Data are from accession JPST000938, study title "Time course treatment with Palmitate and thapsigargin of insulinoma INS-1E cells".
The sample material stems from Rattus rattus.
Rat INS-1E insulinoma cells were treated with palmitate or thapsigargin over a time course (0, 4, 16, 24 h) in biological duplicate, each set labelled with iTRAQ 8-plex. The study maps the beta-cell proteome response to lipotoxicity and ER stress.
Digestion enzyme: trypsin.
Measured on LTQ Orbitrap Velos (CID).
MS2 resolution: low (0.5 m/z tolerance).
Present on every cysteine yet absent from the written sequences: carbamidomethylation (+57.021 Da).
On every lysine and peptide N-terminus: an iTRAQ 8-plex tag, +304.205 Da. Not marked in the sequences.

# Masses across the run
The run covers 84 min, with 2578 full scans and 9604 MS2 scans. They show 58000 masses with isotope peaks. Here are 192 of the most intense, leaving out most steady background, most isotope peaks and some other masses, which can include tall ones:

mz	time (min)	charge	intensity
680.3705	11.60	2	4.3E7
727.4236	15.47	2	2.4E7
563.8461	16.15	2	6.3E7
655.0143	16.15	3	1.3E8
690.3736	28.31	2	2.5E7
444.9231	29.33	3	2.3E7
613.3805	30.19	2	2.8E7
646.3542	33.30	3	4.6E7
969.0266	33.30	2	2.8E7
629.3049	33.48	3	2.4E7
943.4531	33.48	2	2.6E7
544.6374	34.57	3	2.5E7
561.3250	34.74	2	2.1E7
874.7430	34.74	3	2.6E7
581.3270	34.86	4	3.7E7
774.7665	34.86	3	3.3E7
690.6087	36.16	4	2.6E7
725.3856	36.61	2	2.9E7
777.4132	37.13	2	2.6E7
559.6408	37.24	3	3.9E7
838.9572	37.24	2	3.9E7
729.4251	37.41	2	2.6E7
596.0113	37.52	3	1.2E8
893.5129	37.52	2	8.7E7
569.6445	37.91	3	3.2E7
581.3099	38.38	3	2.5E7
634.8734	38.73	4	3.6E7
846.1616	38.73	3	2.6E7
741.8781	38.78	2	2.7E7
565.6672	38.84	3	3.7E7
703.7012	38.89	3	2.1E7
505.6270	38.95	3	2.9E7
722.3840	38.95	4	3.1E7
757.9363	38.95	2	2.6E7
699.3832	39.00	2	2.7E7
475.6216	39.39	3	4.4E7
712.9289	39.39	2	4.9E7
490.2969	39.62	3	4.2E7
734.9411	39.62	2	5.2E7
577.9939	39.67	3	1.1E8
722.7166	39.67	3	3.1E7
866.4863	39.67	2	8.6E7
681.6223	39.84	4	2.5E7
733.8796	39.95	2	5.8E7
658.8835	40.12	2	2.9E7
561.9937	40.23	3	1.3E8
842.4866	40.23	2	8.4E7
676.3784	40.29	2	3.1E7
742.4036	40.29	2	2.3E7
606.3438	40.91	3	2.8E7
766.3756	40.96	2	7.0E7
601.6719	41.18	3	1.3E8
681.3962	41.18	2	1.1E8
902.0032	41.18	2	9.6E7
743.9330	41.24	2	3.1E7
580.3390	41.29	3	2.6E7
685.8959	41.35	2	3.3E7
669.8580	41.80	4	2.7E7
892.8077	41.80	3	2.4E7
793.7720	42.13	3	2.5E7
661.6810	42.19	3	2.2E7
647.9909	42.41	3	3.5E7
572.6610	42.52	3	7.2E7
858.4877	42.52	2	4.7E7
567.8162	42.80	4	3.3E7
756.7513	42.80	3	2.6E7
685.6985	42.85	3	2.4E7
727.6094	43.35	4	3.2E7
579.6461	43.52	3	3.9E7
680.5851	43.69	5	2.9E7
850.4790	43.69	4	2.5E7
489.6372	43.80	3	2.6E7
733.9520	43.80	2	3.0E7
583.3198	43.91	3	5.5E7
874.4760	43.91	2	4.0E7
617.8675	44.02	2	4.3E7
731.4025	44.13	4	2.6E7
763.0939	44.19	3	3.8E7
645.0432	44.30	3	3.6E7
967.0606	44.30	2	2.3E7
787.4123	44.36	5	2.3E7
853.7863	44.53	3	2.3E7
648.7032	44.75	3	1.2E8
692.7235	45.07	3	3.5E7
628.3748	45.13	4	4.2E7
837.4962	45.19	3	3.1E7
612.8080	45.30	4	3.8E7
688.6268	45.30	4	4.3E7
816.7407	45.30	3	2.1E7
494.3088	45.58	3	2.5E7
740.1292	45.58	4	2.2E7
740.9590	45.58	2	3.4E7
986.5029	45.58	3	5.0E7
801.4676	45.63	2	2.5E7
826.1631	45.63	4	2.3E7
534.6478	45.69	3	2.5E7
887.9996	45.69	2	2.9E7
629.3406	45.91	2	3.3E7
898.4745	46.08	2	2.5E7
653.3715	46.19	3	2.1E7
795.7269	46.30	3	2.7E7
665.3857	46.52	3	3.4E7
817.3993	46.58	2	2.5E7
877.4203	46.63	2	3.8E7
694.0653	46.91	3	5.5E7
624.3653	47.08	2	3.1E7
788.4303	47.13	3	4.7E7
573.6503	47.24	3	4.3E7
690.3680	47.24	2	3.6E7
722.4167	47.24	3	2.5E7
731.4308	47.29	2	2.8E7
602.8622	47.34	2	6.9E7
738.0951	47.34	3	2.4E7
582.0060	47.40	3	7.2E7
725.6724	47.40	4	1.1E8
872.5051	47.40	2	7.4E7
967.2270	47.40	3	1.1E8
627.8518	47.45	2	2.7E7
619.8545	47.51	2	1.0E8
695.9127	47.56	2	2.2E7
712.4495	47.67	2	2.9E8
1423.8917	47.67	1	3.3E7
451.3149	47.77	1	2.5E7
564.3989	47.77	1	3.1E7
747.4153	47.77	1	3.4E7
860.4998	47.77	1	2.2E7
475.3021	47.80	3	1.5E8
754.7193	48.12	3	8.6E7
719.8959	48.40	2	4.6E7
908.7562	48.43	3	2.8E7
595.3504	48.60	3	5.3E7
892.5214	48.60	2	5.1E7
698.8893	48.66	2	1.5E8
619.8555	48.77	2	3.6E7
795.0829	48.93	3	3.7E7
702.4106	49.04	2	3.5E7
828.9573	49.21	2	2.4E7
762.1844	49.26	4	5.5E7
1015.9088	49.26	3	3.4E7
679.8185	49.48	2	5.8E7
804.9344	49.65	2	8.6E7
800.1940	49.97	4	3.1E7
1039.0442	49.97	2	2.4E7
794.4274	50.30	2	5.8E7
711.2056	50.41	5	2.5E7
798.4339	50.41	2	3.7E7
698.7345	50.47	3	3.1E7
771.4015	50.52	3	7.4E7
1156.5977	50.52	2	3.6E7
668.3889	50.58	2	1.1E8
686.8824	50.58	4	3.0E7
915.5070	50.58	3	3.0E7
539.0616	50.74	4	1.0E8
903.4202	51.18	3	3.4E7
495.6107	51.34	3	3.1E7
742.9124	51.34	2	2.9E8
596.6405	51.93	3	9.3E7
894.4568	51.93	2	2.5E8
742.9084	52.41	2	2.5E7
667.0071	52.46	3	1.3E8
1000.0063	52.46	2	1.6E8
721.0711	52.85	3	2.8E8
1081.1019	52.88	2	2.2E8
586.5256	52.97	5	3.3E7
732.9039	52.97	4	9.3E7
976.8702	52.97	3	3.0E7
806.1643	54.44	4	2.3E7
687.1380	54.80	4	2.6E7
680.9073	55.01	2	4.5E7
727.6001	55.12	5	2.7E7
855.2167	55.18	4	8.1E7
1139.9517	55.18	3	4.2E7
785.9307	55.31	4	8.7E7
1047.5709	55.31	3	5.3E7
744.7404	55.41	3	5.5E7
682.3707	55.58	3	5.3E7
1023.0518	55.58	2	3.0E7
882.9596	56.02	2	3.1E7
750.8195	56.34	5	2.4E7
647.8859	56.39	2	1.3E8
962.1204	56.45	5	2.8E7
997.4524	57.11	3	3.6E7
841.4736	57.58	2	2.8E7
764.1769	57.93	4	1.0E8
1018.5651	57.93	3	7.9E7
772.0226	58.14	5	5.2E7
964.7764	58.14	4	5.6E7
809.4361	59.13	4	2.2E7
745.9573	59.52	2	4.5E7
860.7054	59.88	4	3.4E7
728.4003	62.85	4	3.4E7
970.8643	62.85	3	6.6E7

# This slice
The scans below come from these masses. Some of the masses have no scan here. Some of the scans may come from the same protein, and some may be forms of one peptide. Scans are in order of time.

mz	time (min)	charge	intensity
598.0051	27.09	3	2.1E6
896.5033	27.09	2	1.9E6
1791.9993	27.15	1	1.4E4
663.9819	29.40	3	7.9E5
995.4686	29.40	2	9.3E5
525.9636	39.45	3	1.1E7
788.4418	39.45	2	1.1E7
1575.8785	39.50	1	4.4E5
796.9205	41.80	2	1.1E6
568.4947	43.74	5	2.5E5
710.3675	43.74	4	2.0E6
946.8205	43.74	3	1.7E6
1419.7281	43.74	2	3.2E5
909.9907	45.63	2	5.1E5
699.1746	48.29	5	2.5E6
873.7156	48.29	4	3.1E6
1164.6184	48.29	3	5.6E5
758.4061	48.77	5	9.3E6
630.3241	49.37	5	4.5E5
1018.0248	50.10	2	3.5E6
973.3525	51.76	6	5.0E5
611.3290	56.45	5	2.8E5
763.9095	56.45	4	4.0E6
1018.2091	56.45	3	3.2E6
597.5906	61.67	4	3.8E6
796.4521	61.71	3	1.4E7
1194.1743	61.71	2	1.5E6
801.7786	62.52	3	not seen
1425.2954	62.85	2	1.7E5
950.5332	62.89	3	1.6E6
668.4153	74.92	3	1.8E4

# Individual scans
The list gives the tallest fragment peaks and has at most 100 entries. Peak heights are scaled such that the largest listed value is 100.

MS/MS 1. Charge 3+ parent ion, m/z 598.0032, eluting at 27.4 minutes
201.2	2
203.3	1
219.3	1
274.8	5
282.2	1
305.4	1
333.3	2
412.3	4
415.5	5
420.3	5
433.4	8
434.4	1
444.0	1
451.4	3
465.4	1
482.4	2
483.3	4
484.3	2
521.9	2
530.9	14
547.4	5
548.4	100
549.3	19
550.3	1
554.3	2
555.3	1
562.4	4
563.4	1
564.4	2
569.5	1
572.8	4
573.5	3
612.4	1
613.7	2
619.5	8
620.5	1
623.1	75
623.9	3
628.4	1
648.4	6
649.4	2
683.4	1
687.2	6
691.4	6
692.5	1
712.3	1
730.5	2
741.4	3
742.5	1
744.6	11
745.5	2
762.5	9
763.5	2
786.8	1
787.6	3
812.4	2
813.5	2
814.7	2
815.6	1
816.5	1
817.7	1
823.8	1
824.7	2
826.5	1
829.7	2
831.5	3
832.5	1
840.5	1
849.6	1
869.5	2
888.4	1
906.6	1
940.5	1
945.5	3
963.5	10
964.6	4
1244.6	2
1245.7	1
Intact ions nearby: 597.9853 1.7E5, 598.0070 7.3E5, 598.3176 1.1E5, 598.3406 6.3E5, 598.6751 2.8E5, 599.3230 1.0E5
Fragment matches: y2^2 = 274.8, y5^2 = 415.5, y1 = 451.4, b7^2 = 482.4, b8-H2O^2 = 521.9, b8^2 = 530.9, y2 = 548.4, y2 13C = 549.3, b2 = 562.4, b2 13C = 563.4, y3 = 619.5, y3 13C = 620.5, b10^2 = 623.1, b3 = 691.4, b3 13C = 692.5, b4 = 762.5, b4 13C = 763.5, b5-H2O = 831.5, b5-H2O 13C = 832.5, b7-H2O = 945.5, b7 = 963.5, b7 13C = 964.6, b10 = 1244.6, b10 13C = 1245.7
Peptide call: QEEASGGPLAPK
Assignment confidence: 99%
From: Vasodilator-stimulated phosphoprotein (Vasp, F7EWC1, Rattus norvegicus)

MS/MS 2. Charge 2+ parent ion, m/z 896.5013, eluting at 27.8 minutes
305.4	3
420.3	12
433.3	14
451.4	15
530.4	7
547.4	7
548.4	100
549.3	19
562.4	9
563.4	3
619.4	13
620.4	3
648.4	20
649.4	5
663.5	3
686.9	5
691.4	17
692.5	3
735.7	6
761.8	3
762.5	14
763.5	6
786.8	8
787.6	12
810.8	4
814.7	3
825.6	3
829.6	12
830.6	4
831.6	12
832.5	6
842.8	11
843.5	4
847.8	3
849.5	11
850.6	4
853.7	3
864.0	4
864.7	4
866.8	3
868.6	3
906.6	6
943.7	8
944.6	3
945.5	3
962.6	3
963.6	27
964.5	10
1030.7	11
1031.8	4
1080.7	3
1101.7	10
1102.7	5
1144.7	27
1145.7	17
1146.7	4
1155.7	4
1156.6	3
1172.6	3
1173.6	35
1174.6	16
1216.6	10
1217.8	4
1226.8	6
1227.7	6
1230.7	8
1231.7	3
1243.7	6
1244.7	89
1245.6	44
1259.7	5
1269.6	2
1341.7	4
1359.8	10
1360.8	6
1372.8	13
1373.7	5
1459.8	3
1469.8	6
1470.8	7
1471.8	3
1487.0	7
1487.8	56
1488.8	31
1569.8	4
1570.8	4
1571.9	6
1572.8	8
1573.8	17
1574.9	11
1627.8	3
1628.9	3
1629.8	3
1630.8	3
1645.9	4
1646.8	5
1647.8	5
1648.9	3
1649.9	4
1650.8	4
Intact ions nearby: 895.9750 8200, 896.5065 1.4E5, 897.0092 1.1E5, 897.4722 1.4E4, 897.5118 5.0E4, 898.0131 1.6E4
The same neutral mass as scan 1, in a different charge state and at about the same time. Shared peaks include that scan's b2, b3, b4, b7, b10, y1, y2 and y3.
Fragment matches: b1 = 433.3, y1 = 451.4, y2-H2O = 530.4, y2 = 548.4, y2 13C = 549.3, b2 = 562.4, b2 13C = 563.4, y3 = 619.4, y3 13C = 620.4, a3 = 663.5, b3 = 691.4, b3 13C = 692.5, b4 = 762.5, b4 13C = 763.5, y5 = 829.6, y5 13C = 830.6, b5-H2O = 831.6, b5 = 849.5, b5 13C = 850.6, y6-H2O = 868.6, b6 = 906.6, y7 = 943.7, y7 13C = 944.6, b7 = 963.6, b7 13C = 964.5, y8 = 1030.7, y8 13C = 1031.8, y9 = 1101.7, y9 13C = 1102.7, b9-H2O = 1155.7, b9 = 1173.6, b9 13C = 1174.6, b10-H2O = 1226.8, b10-NH3 = 1227.7, y10 = 1230.7, y10 13C = 1231.7, b10 = 1244.7, b10 13C = 1245.6, b11 = 1341.7, y11 = 1359.8, y11 13C = 1360.8
Peptide call: QEEASGGPLAPK
Assignment confidence: 99%
From: Vasodilator-stimulated phosphoprotein (Vasp, F7EWC1, Rattus norvegicus)

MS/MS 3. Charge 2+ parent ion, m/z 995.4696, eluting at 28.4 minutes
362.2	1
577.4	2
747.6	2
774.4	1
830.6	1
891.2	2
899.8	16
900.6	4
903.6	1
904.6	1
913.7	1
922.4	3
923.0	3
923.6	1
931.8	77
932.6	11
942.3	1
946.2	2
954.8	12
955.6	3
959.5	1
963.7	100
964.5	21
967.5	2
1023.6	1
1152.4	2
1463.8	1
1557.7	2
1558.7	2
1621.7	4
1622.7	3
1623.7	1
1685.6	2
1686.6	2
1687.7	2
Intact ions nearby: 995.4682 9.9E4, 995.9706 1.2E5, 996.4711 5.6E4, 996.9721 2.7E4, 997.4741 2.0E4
Fragment matches: b1 = 362.2
Peptide call: GTGGGLM(diox)EEM(ox)NAMLAR
Assignment confidence: 15%
Also possible: GTGGGLM(diox)EEMNAM(ox)LAR, 15%; GTGGGLMEEM(diox)NAM(ox)LAR, 10%
The doubt is over which residue is modified.
From: Vasodilator-stimulated phosphoprotein (Vasp, F7EWC1, Rattus norvegicus), if the peptide is right

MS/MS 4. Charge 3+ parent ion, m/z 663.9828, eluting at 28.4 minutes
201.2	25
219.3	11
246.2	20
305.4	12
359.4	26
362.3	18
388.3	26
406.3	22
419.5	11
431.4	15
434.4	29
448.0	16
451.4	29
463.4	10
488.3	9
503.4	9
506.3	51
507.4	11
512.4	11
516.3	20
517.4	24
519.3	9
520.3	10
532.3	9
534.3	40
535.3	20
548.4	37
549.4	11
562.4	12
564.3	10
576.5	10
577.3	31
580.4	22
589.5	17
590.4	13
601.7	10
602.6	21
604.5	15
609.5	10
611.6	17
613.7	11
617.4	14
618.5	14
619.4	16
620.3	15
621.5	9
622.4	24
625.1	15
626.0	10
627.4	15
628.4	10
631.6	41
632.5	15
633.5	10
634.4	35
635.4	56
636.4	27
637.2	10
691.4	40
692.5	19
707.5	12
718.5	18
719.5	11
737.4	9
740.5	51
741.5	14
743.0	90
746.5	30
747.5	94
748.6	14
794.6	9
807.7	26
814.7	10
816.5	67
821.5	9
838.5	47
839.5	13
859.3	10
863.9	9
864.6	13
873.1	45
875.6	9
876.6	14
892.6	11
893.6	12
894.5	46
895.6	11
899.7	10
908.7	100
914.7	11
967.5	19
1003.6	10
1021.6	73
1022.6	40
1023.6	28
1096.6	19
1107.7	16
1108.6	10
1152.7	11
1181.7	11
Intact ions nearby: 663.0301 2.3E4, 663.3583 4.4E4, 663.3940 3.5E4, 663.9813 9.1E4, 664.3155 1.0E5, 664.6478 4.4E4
Fragment matches: y2 = 246.2, y3 = 359.4, b1 = 362.3, b2 = 463.4, y4-H2O = 488.3, y4 = 506.3, y4 13C = 507.4, b3 or b8^2 = 520.3, y5 or b4 = 577.3, y10^2 = 622.4, b5 = 634.4, y6 = 691.4, y6 13C = 692.5, y12^2 or b11^2 = 707.5, b12^2 = 743.0, b6 = 747.5, b6 13C = 748.6, b13^2 = 816.5, b14^2 = 873.1, b15^2 = 908.7
Peptide call: GTGGGLM(diox)EEMNAM(ox)LAR
Assignment confidence: 65%
Also possible: GTGGGLMEEM(diox)NAM(ox)LAR, 20%
The doubt is over which residue is modified.
From: Vasodilator-stimulated phosphoprotein (Vasp, F7EWC1, Rattus norvegicus)

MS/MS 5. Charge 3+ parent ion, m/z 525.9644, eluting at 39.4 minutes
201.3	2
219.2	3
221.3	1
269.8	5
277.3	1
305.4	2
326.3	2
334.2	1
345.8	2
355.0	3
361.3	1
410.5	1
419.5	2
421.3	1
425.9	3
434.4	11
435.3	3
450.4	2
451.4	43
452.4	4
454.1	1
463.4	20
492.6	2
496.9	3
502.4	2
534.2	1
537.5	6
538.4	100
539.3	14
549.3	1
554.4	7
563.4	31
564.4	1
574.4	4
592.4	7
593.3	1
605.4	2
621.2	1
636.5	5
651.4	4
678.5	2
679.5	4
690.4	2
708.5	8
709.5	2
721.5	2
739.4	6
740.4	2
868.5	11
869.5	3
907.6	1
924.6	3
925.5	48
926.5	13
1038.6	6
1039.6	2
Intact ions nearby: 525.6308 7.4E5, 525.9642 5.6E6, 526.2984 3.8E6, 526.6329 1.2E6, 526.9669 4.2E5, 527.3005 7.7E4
Fragment matches: y2^2 = 269.8, y4^2 = 355.0, b5-H2O^2 = 425.9, b1 or y1-NH3 = 434.4, y1 = 451.4, y1 13C = 452.4, b6^2 = 463.4, y2 = 538.4, y2 13C = 539.3, b8-H2O^2 = 554.4, b8^2 = 563.4, b3-H2O = 574.4, b3 = 592.4, b3 13C = 593.3, y3 = 651.4, y4 = 708.5, y4 13C = 709.5, b4 = 739.4, b4 13C = 740.4, b5 = 868.5, b5 13C = 869.5, b6 = 925.5, b6 13C = 926.5, b7 = 1038.6, b7 13C = 1039.6
Peptide call: EASFEGISK
Assignment confidence: 99%
From: Xaa-Pro dipeptidase (Pepd, Q5I0D7, Rattus norvegicus)

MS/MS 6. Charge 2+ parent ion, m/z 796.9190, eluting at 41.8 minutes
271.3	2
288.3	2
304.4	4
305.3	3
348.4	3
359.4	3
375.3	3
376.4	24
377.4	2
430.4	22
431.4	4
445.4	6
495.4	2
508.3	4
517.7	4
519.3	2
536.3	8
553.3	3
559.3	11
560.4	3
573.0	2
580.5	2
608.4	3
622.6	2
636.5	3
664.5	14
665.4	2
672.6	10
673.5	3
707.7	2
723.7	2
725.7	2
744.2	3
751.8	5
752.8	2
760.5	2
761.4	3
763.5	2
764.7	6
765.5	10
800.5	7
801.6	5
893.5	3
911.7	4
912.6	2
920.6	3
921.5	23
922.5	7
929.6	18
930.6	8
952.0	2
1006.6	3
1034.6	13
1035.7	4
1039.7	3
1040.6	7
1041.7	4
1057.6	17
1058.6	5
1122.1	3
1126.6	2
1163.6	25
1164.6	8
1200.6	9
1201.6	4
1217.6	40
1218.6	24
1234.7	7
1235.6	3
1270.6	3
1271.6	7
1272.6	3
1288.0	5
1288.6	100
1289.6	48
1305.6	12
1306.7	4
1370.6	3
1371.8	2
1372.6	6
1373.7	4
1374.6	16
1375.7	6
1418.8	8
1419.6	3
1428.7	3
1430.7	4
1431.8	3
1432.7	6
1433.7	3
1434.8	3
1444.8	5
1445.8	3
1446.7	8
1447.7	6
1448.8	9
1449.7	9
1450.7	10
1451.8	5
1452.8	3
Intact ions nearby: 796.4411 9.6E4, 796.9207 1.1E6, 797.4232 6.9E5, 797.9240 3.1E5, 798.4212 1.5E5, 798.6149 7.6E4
Fragment matches: y2 = 288.3, a1 = 348.4, y3 = 359.4, b1 = 376.4, b1 13C = 377.4, y4 = 430.4, y4 13C = 431.4, a2 = 508.3, b2 = 536.3, y5 = 559.3, y5 13C = 560.4, a3 = 636.5, b3 = 664.5, b3 13C = 665.4, y6 = 672.6, y6 13C = 673.5, a4 = 765.5, y7 = 800.5, a5 = 893.5, b5 = 921.5, b5 13C = 922.5, y8 = 929.6, y8 13C = 930.6, a6 = 1006.6, b6 = 1034.6, b6 13C = 1035.7, y9-H2O = 1039.7, y9-NH3 = 1040.6, y9-NH3 13C = 1041.7, y9 = 1057.6, y9 13C = 1058.6, b7 = 1163.6, b7 13C = 1164.6, y10-NH3 = 1200.6, y10-NH3 13C = 1201.6, y10 = 1217.6, y10 13C = 1218.6, b8 = 1234.7, b8 13C = 1235.6, b9-NH3 = 1288.6, b9-NH3 13C = 1289.6, b9 = 1305.6, b9 13C = 1306.7, b10 = 1418.8, b10 13C = 1419.6
Peptide call: ACQEQIEAALR
Assignment confidence: 99%
From: G1/S-specific cyclin-D3 (Ccnd3, M0R5N2, Rattus norvegicus)

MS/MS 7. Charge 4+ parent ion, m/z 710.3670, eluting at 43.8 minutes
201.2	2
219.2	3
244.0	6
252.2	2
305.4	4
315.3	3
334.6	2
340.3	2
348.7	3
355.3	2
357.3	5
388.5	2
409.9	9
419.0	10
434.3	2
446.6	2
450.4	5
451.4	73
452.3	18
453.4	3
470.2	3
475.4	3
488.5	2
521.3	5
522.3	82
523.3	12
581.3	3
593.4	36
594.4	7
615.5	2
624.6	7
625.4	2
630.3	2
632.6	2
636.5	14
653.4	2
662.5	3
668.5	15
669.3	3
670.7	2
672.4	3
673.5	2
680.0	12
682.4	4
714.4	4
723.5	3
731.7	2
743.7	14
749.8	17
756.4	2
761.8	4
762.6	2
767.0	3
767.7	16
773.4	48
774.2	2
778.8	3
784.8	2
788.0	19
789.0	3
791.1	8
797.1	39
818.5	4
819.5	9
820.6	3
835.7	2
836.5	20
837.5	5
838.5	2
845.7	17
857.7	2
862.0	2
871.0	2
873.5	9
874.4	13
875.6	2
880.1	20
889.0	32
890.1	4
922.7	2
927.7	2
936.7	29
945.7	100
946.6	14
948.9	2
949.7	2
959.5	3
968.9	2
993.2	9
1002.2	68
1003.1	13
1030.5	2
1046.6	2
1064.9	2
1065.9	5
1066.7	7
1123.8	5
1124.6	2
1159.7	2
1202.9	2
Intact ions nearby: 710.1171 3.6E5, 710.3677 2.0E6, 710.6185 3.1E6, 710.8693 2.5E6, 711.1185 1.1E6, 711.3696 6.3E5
Fragment matches: y5^2 = 419.0, y1-NH3 = 434.3, y1 = 451.4, y6^2 = 475.4, a2 = 521.3, y2 = 522.3, y2 13C = 523.3, y3 = 593.4, y3 13C = 594.4, b9^2 = 636.5, a3 = 668.5, b10^2 = 680.0, b11^2 = 723.5, b12^2 = 788.0, y5-H2O = 818.5, y5-NH3 = 819.5, y5-NH3 13C = 820.6, y5 = 836.5, y5 13C = 837.5, b13^2 = 845.7, b5-H2O = 874.4, b5-H2O 13C = 875.6, b14-H2O^2 = 880.1, b14^2 = 889.0, b15-H2O^2 = 936.7, b15^2 = 945.7, y6 = 949.7, b16-H2O^2 = 993.2, b16^2 = 1002.2, b18^2 = 1123.8
Peptide call: M(ox)PFPVNHGASSEDSLLQDAAK
Assignment confidence: 99%
From: Ubiquitin carboxyl-terminal hydrolase isozyme L1 (Uchl1, Q00981, Rattus norvegicus)

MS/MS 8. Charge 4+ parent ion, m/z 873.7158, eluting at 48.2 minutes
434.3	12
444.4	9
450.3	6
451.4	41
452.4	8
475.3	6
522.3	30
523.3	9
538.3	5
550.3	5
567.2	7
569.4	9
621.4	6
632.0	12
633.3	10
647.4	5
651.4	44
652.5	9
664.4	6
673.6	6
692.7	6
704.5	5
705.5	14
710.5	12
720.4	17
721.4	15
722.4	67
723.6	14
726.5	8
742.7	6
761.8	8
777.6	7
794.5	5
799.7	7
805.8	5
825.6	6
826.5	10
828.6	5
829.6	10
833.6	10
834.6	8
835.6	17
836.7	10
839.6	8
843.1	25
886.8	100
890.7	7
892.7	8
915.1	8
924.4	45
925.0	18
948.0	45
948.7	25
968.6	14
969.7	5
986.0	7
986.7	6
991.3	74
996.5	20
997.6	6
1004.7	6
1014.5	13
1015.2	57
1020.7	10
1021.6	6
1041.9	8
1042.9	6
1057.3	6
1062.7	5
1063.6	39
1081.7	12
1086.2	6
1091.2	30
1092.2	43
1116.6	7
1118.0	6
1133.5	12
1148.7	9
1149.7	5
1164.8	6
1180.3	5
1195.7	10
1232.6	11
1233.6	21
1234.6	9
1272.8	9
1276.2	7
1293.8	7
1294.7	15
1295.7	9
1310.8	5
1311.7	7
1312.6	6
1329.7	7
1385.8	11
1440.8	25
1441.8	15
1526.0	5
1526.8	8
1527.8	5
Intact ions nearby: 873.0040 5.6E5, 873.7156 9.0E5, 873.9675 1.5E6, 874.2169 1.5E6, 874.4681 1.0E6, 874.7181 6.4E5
Fragment matches: b1 = 434.3, y1 = 451.4, y1 13C = 452.4, y2 = 538.3, y3-H2O = 621.4, b8^2 = 632.0, b9^2 = 705.5, y4 = 710.5, b4 = 720.4, y9^2 = 799.7, y5 = 825.6, b11^2 = 826.5, b5 = 833.6, y19^3 = 925.0, b14^2 = 948.0, a6 = 968.6, b6 = 996.5, b6 13C = 997.6, b15^2 = 1004.7, b7-NH3 = 1116.6, b7 = 1133.5, y16^2 = 1180.3
Peptide call: EGNDLYHEM(ox)IESGVINLKDATSK
Assignment confidence: 99%
From: ATP synthase F(1) complex catalytic subunit beta, mitochondrial (Atp5f1b, P10719, Rattus norvegicus)

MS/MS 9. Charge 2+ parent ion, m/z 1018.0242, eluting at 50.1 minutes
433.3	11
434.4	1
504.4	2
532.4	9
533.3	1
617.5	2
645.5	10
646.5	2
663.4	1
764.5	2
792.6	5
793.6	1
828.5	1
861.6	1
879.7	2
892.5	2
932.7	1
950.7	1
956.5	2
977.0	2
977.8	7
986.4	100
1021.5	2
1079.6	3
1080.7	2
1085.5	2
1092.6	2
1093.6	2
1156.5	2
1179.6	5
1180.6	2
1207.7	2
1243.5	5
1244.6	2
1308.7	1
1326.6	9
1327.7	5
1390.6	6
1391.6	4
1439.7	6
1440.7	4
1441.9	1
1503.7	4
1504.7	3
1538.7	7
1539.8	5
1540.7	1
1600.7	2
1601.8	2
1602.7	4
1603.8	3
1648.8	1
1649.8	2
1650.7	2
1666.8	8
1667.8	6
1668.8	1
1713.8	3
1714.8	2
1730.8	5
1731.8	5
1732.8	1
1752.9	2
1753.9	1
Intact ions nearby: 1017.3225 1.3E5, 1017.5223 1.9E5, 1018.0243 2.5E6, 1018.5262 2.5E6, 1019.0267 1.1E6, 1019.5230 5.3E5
Fragment matches: b1 = 433.3, b1 13C = 434.4, a2 = 504.4, b2 = 532.4, b2 13C = 533.3, a3 = 617.5, b3 = 645.5, b3 13C = 646.5, a4 = 764.5, b4 = 792.6, b4 13C = 793.6, y7 = 956.5, b7 = 1079.6, b7 13C = 1080.7, b8 = 1207.7, y10 = 1243.5, y10 13C = 1244.6, b9 = 1308.7, y11 = 1390.6, y11 13C = 1391.6, y12 = 1503.7, y12 13C = 1504.7, b11 = 1600.7, b11 13C = 1601.8, y13 = 1602.7, y13 13C = 1603.8, b12 = 1713.8, b12 13C = 1714.8
Peptide call: QVIFSAEQTYELM(ox)R
Assignment confidence: 99%
From: Nuclear pore complex protein Nup85 (Nup85, Q4QQS8, Rattus norvegicus)

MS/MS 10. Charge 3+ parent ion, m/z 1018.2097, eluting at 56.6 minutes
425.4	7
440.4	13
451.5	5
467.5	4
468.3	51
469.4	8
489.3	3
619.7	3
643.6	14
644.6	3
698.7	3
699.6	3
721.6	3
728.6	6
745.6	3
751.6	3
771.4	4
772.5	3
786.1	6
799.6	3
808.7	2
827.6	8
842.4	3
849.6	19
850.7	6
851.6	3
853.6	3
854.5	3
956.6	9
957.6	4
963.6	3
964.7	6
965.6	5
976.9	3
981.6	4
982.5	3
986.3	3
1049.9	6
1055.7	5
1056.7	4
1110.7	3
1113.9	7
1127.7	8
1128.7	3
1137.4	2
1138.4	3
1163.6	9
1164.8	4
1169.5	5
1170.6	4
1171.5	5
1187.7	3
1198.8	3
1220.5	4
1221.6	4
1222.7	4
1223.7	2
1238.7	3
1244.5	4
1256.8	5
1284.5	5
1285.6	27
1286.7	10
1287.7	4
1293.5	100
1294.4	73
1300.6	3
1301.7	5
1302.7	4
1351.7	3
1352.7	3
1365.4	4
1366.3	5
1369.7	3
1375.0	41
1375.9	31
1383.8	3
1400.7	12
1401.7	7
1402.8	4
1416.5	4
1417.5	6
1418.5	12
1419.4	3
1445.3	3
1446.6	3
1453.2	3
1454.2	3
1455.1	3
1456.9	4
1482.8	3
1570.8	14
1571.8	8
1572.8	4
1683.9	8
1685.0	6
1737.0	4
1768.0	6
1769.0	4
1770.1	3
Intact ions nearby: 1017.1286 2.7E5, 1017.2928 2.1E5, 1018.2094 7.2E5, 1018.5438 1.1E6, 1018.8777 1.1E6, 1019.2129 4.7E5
Fragment matches: a1 = 440.4, y1 = 451.5, b1 = 468.3, b1 13C = 469.4, y8^2 = 643.6, y3 = 721.6, b3 = 728.6, y11^2 = 786.1, y4 = 849.6, y4 13C = 850.7, b5 = 956.6, b5 13C = 957.6, y5 = 964.7, b6 = 1055.7, y17^2 = 1113.9, y6 = 1127.7, y6 13C = 1128.7, y18^2 = 1163.6, y7 = 1198.8, b8-H2O = 1238.7, b8 = 1256.8, y8 = 1285.6, y8 13C = 1286.7, y20^2 = 1293.5, b20^2 = 1301.7, b9-H2O = 1351.7, b9 = 1369.7, y9 = 1400.7, y9 13C = 1401.7, b10 = 1482.8, y11 = 1570.8, y11 13C = 1571.8, y12 = 1683.9, y12 13C = 1685.0, b13 = 1768.0, b13 13C = 1769.0
Peptide call: YPYVEVNSILGIDSAYDQNRK
Assignment confidence: 99%
From: UDP-glucose:glycoprotein glucosyltransferase 1 (Uggt1, Q9JLA3, Rattus norvegicus)

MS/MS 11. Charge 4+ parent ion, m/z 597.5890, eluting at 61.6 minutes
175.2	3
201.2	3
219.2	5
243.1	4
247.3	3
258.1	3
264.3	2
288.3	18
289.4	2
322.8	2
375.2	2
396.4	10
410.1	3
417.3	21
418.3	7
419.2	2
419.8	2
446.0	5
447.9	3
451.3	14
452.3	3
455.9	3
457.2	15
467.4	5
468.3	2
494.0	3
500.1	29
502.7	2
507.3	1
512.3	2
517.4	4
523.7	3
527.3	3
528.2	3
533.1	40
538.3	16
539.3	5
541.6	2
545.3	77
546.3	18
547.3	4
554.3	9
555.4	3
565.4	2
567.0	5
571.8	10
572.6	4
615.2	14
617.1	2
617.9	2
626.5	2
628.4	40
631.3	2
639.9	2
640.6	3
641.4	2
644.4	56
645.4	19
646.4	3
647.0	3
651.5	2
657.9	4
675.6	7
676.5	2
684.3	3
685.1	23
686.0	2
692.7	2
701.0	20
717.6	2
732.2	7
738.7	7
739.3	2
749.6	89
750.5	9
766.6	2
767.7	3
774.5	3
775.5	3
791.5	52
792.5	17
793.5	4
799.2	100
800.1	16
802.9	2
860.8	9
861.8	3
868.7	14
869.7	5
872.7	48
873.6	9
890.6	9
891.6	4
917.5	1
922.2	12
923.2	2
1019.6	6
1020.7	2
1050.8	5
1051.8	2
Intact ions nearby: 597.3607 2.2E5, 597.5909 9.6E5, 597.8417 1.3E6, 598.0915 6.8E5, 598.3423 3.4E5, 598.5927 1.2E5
Fragment matches: y1 = 175.2, y2 = 288.3, y6^2 = 396.4, y3 = 417.3, y3 13C = 418.3, y7^2 = 446.0, y4-H2O = 527.3, y4 = 545.3, y4 13C = 546.3, y9^2 = 567.0, b4^2 = 571.8, b5^2 = 628.4, y5 = 644.4, y5 13C = 645.4, b6^2 = 685.1, b7^2 = 749.6, y6 = 791.5, y6 13C = 792.5, b8^2 = 799.2, b9^2 = 872.7, y7 = 890.6, y7 13C = 891.6, b10^2 = 922.2, y8 = 1019.6, y8 13C = 1020.7, b12^2 = 1050.8
Peptide call: M(ox)KEEIIEVFVQELR
Assignment confidence: 99%
From: Vasodilator-stimulated phosphoprotein (Vasp, F7EWC1, Rattus norvegicus)

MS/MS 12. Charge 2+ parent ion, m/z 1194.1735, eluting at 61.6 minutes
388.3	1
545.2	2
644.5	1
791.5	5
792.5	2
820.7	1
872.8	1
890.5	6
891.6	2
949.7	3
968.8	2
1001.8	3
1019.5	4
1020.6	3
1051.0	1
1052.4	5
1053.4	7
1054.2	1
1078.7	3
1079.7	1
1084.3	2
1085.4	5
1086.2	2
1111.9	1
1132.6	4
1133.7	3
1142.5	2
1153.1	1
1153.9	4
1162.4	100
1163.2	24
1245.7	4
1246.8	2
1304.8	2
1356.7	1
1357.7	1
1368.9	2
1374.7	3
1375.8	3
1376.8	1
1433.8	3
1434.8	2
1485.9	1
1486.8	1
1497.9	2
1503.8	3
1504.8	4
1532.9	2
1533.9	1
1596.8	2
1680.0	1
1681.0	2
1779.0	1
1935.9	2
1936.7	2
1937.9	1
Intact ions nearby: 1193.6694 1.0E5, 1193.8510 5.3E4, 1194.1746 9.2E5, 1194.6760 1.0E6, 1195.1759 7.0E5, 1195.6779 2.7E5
The same neutral mass as scan 11, in a different charge state and at about the same time. The peaks in common include that scan's y4, y6, y7 and y8.
Fragment matches: y4 = 545.2, y6 = 791.5, y6 13C = 792.5, y7 = 890.5, y7 13C = 891.6, y13^2 = 968.8, y8 = 1019.5, y8 13C = 1020.6, y9 = 1132.6, y9 13C = 1133.7, b4 = 1142.5, y10 = 1245.7, y10 13C = 1246.8, y11-H2O = 1356.7, y11 = 1374.7, y11 13C = 1375.8, y12 = 1503.8, y12 13C = 1504.8
Peptide call: M(ox)KEEIIEVFVQELR
Assignment confidence: 99%
From: Vasodilator-stimulated phosphoprotein (Vasp, F7EWC1, Rattus norvegicus)

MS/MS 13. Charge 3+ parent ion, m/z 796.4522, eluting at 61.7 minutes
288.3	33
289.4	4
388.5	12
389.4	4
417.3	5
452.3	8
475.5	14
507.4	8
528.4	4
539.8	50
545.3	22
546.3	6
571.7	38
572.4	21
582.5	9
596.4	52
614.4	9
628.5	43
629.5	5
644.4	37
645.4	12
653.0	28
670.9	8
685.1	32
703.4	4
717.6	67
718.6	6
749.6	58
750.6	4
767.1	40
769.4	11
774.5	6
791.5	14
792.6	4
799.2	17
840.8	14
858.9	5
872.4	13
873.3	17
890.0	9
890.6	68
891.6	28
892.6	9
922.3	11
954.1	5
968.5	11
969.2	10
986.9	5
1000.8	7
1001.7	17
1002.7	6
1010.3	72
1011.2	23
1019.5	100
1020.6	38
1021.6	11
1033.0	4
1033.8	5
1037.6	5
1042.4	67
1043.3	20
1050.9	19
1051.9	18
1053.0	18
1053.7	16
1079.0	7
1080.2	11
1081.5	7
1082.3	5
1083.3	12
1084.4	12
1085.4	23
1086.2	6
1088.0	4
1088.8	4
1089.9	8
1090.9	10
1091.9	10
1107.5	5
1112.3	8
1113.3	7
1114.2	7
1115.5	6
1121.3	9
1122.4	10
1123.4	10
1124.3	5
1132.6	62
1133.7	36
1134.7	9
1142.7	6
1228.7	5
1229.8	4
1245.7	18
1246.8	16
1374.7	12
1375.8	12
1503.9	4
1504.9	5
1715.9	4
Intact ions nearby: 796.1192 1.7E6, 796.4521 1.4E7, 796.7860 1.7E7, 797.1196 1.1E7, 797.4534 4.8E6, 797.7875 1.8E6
The same neutral mass as scan 12, in a different charge state and at about the same time. Recurring here: scan 12's y6, y7, y8, y9, y10, y11, y12 and y13^2.
Fragment matches: y2 = 288.3, y3 = 417.3, b1 = 452.3, b3^2 = 507.4, y4-NH3 = 528.4, y4 = 545.3, y4 13C = 546.3, b4^2 = 571.7, y10-H2O^2 = 614.4, b5^2 = 628.5, y5 = 644.4, y5 13C = 645.4, b6^2 = 685.1, b7^2 = 749.6, y6 = 791.5, y6 13C = 792.6, b8^2 = 799.2, b9^2 = 872.4, y7 = 890.6, y7 13C = 891.6, b10^2 = 922.3, y13^2 = 968.5, y8 = 1019.5, y8 13C = 1020.6, b12^2 = 1050.9, y9 = 1132.6, y9 13C = 1133.7, b4 = 1142.7, y10-NH3 = 1228.7, y10-NH3 13C = 1229.8, y10 = 1245.7, y10 13C = 1246.8, y11 = 1374.7, y11 13C = 1375.8, y12 = 1503.9, y12 13C = 1504.9
Peptide call: M(ox)KEEIIEVFVQELR
Assignment confidence: 99%
From: Vasodilator-stimulated phosphoprotein (Vasp, F7EWC1, Rattus norvegicus)

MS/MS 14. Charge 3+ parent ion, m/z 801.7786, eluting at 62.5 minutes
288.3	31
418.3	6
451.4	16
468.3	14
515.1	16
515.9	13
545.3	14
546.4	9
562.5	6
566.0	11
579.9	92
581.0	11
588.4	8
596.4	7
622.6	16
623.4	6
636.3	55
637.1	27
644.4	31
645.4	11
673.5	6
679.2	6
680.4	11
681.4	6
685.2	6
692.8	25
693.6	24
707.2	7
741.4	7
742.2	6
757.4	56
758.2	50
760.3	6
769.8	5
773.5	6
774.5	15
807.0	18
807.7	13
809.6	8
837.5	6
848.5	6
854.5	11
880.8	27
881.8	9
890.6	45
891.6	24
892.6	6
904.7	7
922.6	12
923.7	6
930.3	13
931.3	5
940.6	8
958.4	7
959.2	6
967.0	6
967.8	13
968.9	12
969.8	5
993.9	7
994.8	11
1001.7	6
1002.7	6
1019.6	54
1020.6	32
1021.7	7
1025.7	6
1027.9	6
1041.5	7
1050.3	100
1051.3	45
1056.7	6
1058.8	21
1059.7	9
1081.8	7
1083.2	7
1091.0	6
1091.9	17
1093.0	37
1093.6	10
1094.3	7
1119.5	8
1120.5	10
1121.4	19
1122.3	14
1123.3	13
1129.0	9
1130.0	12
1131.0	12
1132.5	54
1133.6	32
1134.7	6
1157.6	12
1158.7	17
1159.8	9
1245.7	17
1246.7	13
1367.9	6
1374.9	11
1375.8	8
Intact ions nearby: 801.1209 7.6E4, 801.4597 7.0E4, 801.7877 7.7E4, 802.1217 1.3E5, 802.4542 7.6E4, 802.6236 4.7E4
Against scan 13, the neutral mass is about 15.98 Da heavier. Shared peaks include that scan's y2, y4, y5, y7, y8, y10 and y11. Shifted by that mass, divided by the ion's charge: that scan's b1 to 468.3, b4 to 1158.7, b4^2 to 579.9, b5^2 to 636.3, b6^2 to 692.8.
Fragment matches: y2 = 288.3, b1 = 468.3, y4 = 545.3, b4^2 = 579.9, b5^2 = 636.3, y5 = 644.4, y5 13C = 645.4, b6^2 = 692.8, b7^2 = 757.4, y6-H2O = 773.5, b8^2 = 807.0, b9^2 = 880.8, y7 = 890.6, y7 13C = 891.6, b10^2 = 930.3, y8 = 1019.6, y8 13C = 1020.6, b12^2 = 1058.8, b4 = 1158.7, b4 13C = 1159.8, y10 = 1245.7, y10 13C = 1246.7, b6-NH3 = 1367.9, y11 = 1374.9, y11 13C = 1375.8
Peptide call: M(diox)KEEIIEVFVQELR
Assignment confidence: 90%
From: Vasodilator-stimulated phosphoprotein (Vasp, F7EWC1, Rattus norvegicus)

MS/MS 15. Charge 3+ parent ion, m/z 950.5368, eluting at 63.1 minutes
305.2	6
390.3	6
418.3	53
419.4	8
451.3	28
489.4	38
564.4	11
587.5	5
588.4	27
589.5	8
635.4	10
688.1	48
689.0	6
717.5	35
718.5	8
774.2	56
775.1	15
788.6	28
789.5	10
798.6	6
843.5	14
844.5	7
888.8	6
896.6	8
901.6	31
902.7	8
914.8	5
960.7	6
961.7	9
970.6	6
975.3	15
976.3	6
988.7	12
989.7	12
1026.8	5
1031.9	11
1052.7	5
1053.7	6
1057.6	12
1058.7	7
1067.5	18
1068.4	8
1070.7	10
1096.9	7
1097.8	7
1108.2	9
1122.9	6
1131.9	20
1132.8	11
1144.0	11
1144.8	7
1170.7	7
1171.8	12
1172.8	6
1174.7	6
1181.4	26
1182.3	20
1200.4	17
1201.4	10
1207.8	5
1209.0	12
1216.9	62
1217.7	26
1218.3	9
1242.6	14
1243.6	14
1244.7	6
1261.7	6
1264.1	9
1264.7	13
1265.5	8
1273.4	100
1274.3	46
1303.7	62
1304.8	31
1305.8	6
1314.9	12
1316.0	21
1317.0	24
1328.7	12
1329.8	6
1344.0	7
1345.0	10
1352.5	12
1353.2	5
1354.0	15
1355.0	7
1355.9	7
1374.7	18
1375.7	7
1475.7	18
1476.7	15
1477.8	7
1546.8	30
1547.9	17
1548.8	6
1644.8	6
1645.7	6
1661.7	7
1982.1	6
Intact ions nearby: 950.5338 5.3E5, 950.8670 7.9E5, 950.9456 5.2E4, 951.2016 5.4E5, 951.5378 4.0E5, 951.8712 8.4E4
Fragment matches: a1 = 390.3, b1 = 418.3, b1 13C = 419.4, y1 = 451.3, b2 = 489.4, y2 = 564.4, b3 = 588.4, b3 13C = 589.5, y3 = 635.4, y9^2 or y16^3 = 688.1, b4 = 717.5, b4 13C = 718.5, y11^2 = 774.2, b5 = 788.6, b5 13C = 789.5, y4 = 798.6, b6 = 901.6, b6 13C = 902.7, a7 = 960.7, y5 = 961.7, b7-H2O = 970.6, y15^2 = 975.3, b7 = 988.7, b17^2 = 1026.8, y16^2 = 1031.9, b8-H2O = 1057.6, b8-H2O 13C = 1058.7, y17^2 = 1067.5, b18^2 = 1108.2, y18^2 = 1131.9, b19^2 = 1144.0, b9-H2O = 1170.7, y7 = 1174.7, y19^2 = 1181.4, b20^2 = 1200.4, y20-H2O^2 = 1207.8, y20^2 = 1216.9, y8 = 1261.7, b10 = 1303.7, b10 13C = 1304.8, y9 = 1374.7, y9 13C = 1375.7, b12 = 1475.7, b12 13C = 1476.7, y11 = 1546.8, y11 13C = 1547.9
Peptide call: LAVEALSSLDGDLSGRYYALK
Assignment confidence: 99%
From: Creatine kinase B-type (Ckb, P07335, Rattus norvegicus)

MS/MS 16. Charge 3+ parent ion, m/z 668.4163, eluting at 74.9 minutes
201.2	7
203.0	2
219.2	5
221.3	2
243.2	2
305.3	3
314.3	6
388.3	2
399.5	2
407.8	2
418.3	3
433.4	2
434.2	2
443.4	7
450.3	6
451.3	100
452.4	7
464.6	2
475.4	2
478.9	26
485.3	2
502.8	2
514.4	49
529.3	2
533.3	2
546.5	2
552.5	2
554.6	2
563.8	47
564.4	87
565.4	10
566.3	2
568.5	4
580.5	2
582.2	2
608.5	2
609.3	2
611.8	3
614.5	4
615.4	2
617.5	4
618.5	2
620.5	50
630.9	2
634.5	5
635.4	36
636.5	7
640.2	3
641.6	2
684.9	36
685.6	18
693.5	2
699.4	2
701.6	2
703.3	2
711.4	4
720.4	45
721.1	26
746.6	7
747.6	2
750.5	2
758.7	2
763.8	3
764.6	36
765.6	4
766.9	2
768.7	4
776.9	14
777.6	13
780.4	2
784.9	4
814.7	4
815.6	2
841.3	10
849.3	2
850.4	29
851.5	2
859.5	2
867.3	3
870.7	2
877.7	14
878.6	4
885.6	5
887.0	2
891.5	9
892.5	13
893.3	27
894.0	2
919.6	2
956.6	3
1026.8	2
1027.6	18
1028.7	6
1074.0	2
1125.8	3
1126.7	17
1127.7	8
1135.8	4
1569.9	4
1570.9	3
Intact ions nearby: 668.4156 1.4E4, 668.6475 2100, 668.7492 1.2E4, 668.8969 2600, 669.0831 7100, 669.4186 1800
Fragment matches: y1 = 451.3, y1 13C = 452.4, b2 = 475.4, b7^2 = 478.9, b8^2 = 514.4, y2-H2O = 546.5, b9^2 = 563.8, y2 = 564.4, y2 13C = 565.4, y3-H2O = 617.5, y3-H2O 13C = 618.5, b10^2 = 620.5, y3 = 635.4, y3 13C = 636.5, b11^2 = 684.9, b12-H2O^2 = 711.4, b12^2 = 720.4, y4 = 764.6, y4 13C = 765.6, b13^2 = 776.9, b5 = 814.7, b5 13C = 815.6, y5 = 877.7, y5 13C = 878.6, b6 = 885.6, b7 = 956.6, b8 = 1027.6, b8 13C = 1028.7, b9 = 1126.7, b9 13C = 1127.7
Peptide call: GLPEIAAAVLEALK
Assignment confidence: 99%
From: Probable gluconokinase (Idnk, Q32PY9, Rattus norvegicus)

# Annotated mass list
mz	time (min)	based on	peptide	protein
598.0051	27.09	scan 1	QEEASGGPLAPK	Vasp
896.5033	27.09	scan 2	QEEASGGPLAPK	Vasp
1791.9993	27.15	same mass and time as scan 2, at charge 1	QEEASGGPLAPK	Vasp
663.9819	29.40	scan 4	GTGGGLM(diox)EEMNAM(ox)LAR (site uncertain)	Vasp
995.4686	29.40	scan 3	GTGGGLM(diox)EEM(ox)NAMLAR (only a guess)	Vasp, if the peptide is right
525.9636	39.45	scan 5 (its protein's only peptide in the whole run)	EASFEGISK	Pepd (rests on one peptide)
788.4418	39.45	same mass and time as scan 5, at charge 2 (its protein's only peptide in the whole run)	EASFEGISK	Pepd (rests on one peptide)
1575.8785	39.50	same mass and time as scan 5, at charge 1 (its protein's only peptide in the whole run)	EASFEGISK	Pepd (rests on one peptide)
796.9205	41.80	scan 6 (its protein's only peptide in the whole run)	ACQEQIEAALR	Ccnd3 (rests on one peptide)
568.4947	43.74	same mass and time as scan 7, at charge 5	M(ox)PFPVNHGASSEDSLLQDAAK	Uchl1
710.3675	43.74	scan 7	M(ox)PFPVNHGASSEDSLLQDAAK	Uchl1
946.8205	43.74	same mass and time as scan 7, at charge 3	M(ox)PFPVNHGASSEDSLLQDAAK	Uchl1
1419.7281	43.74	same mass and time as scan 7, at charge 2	M(ox)PFPVNHGASSEDSLLQDAAK	Uchl1
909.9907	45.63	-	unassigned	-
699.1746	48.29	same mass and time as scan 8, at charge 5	EGNDLYHEM(ox)IESGVINLKDATSK	Atp5f1b
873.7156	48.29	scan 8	EGNDLYHEM(ox)IESGVINLKDATSK	Atp5f1b
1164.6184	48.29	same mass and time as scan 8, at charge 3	EGNDLYHEM(ox)IESGVINLKDATSK	Atp5f1b
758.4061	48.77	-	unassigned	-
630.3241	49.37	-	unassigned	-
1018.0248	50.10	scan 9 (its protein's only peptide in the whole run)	QVIFSAEQTYELM(ox)R	Nup85 (rests on one peptide)
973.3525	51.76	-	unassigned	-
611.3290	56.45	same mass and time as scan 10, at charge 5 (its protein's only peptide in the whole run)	YPYVEVNSILGIDSAYDQNRK	Uggt1 (rests on one peptide)
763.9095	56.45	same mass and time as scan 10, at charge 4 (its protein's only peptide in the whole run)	YPYVEVNSILGIDSAYDQNRK	Uggt1 (rests on one peptide)
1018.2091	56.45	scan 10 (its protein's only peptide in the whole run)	YPYVEVNSILGIDSAYDQNRK	Uggt1 (rests on one peptide)
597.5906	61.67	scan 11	M(ox)KEEIIEVFVQELR	Vasp
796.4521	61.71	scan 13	M(ox)KEEIIEVFVQELR	Vasp
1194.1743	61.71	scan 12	M(ox)KEEIIEVFVQELR	Vasp
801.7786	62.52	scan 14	M(diox)KEEIIEVFVQELR	Vasp
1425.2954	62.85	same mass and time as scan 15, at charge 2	LAVEALSSLDGDLSGRYYALK	Ckb
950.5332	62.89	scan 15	LAVEALSSLDGDLSGRYYALK	Ckb
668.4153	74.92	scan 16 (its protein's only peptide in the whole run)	GLPEIAAAVLEALK	Idnk (rests on one peptide)

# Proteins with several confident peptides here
- Scans 1, 2, 4, 11, 12, 13 and 14: 3 peptides of Vasodilator-stimulated phosphoprotein (Vasp, F7EWC1, Rattus norvegicus). These scans cover residues 312-323, 329-344 and 433-446 of its 451 residues. Scan 3 may belong here too.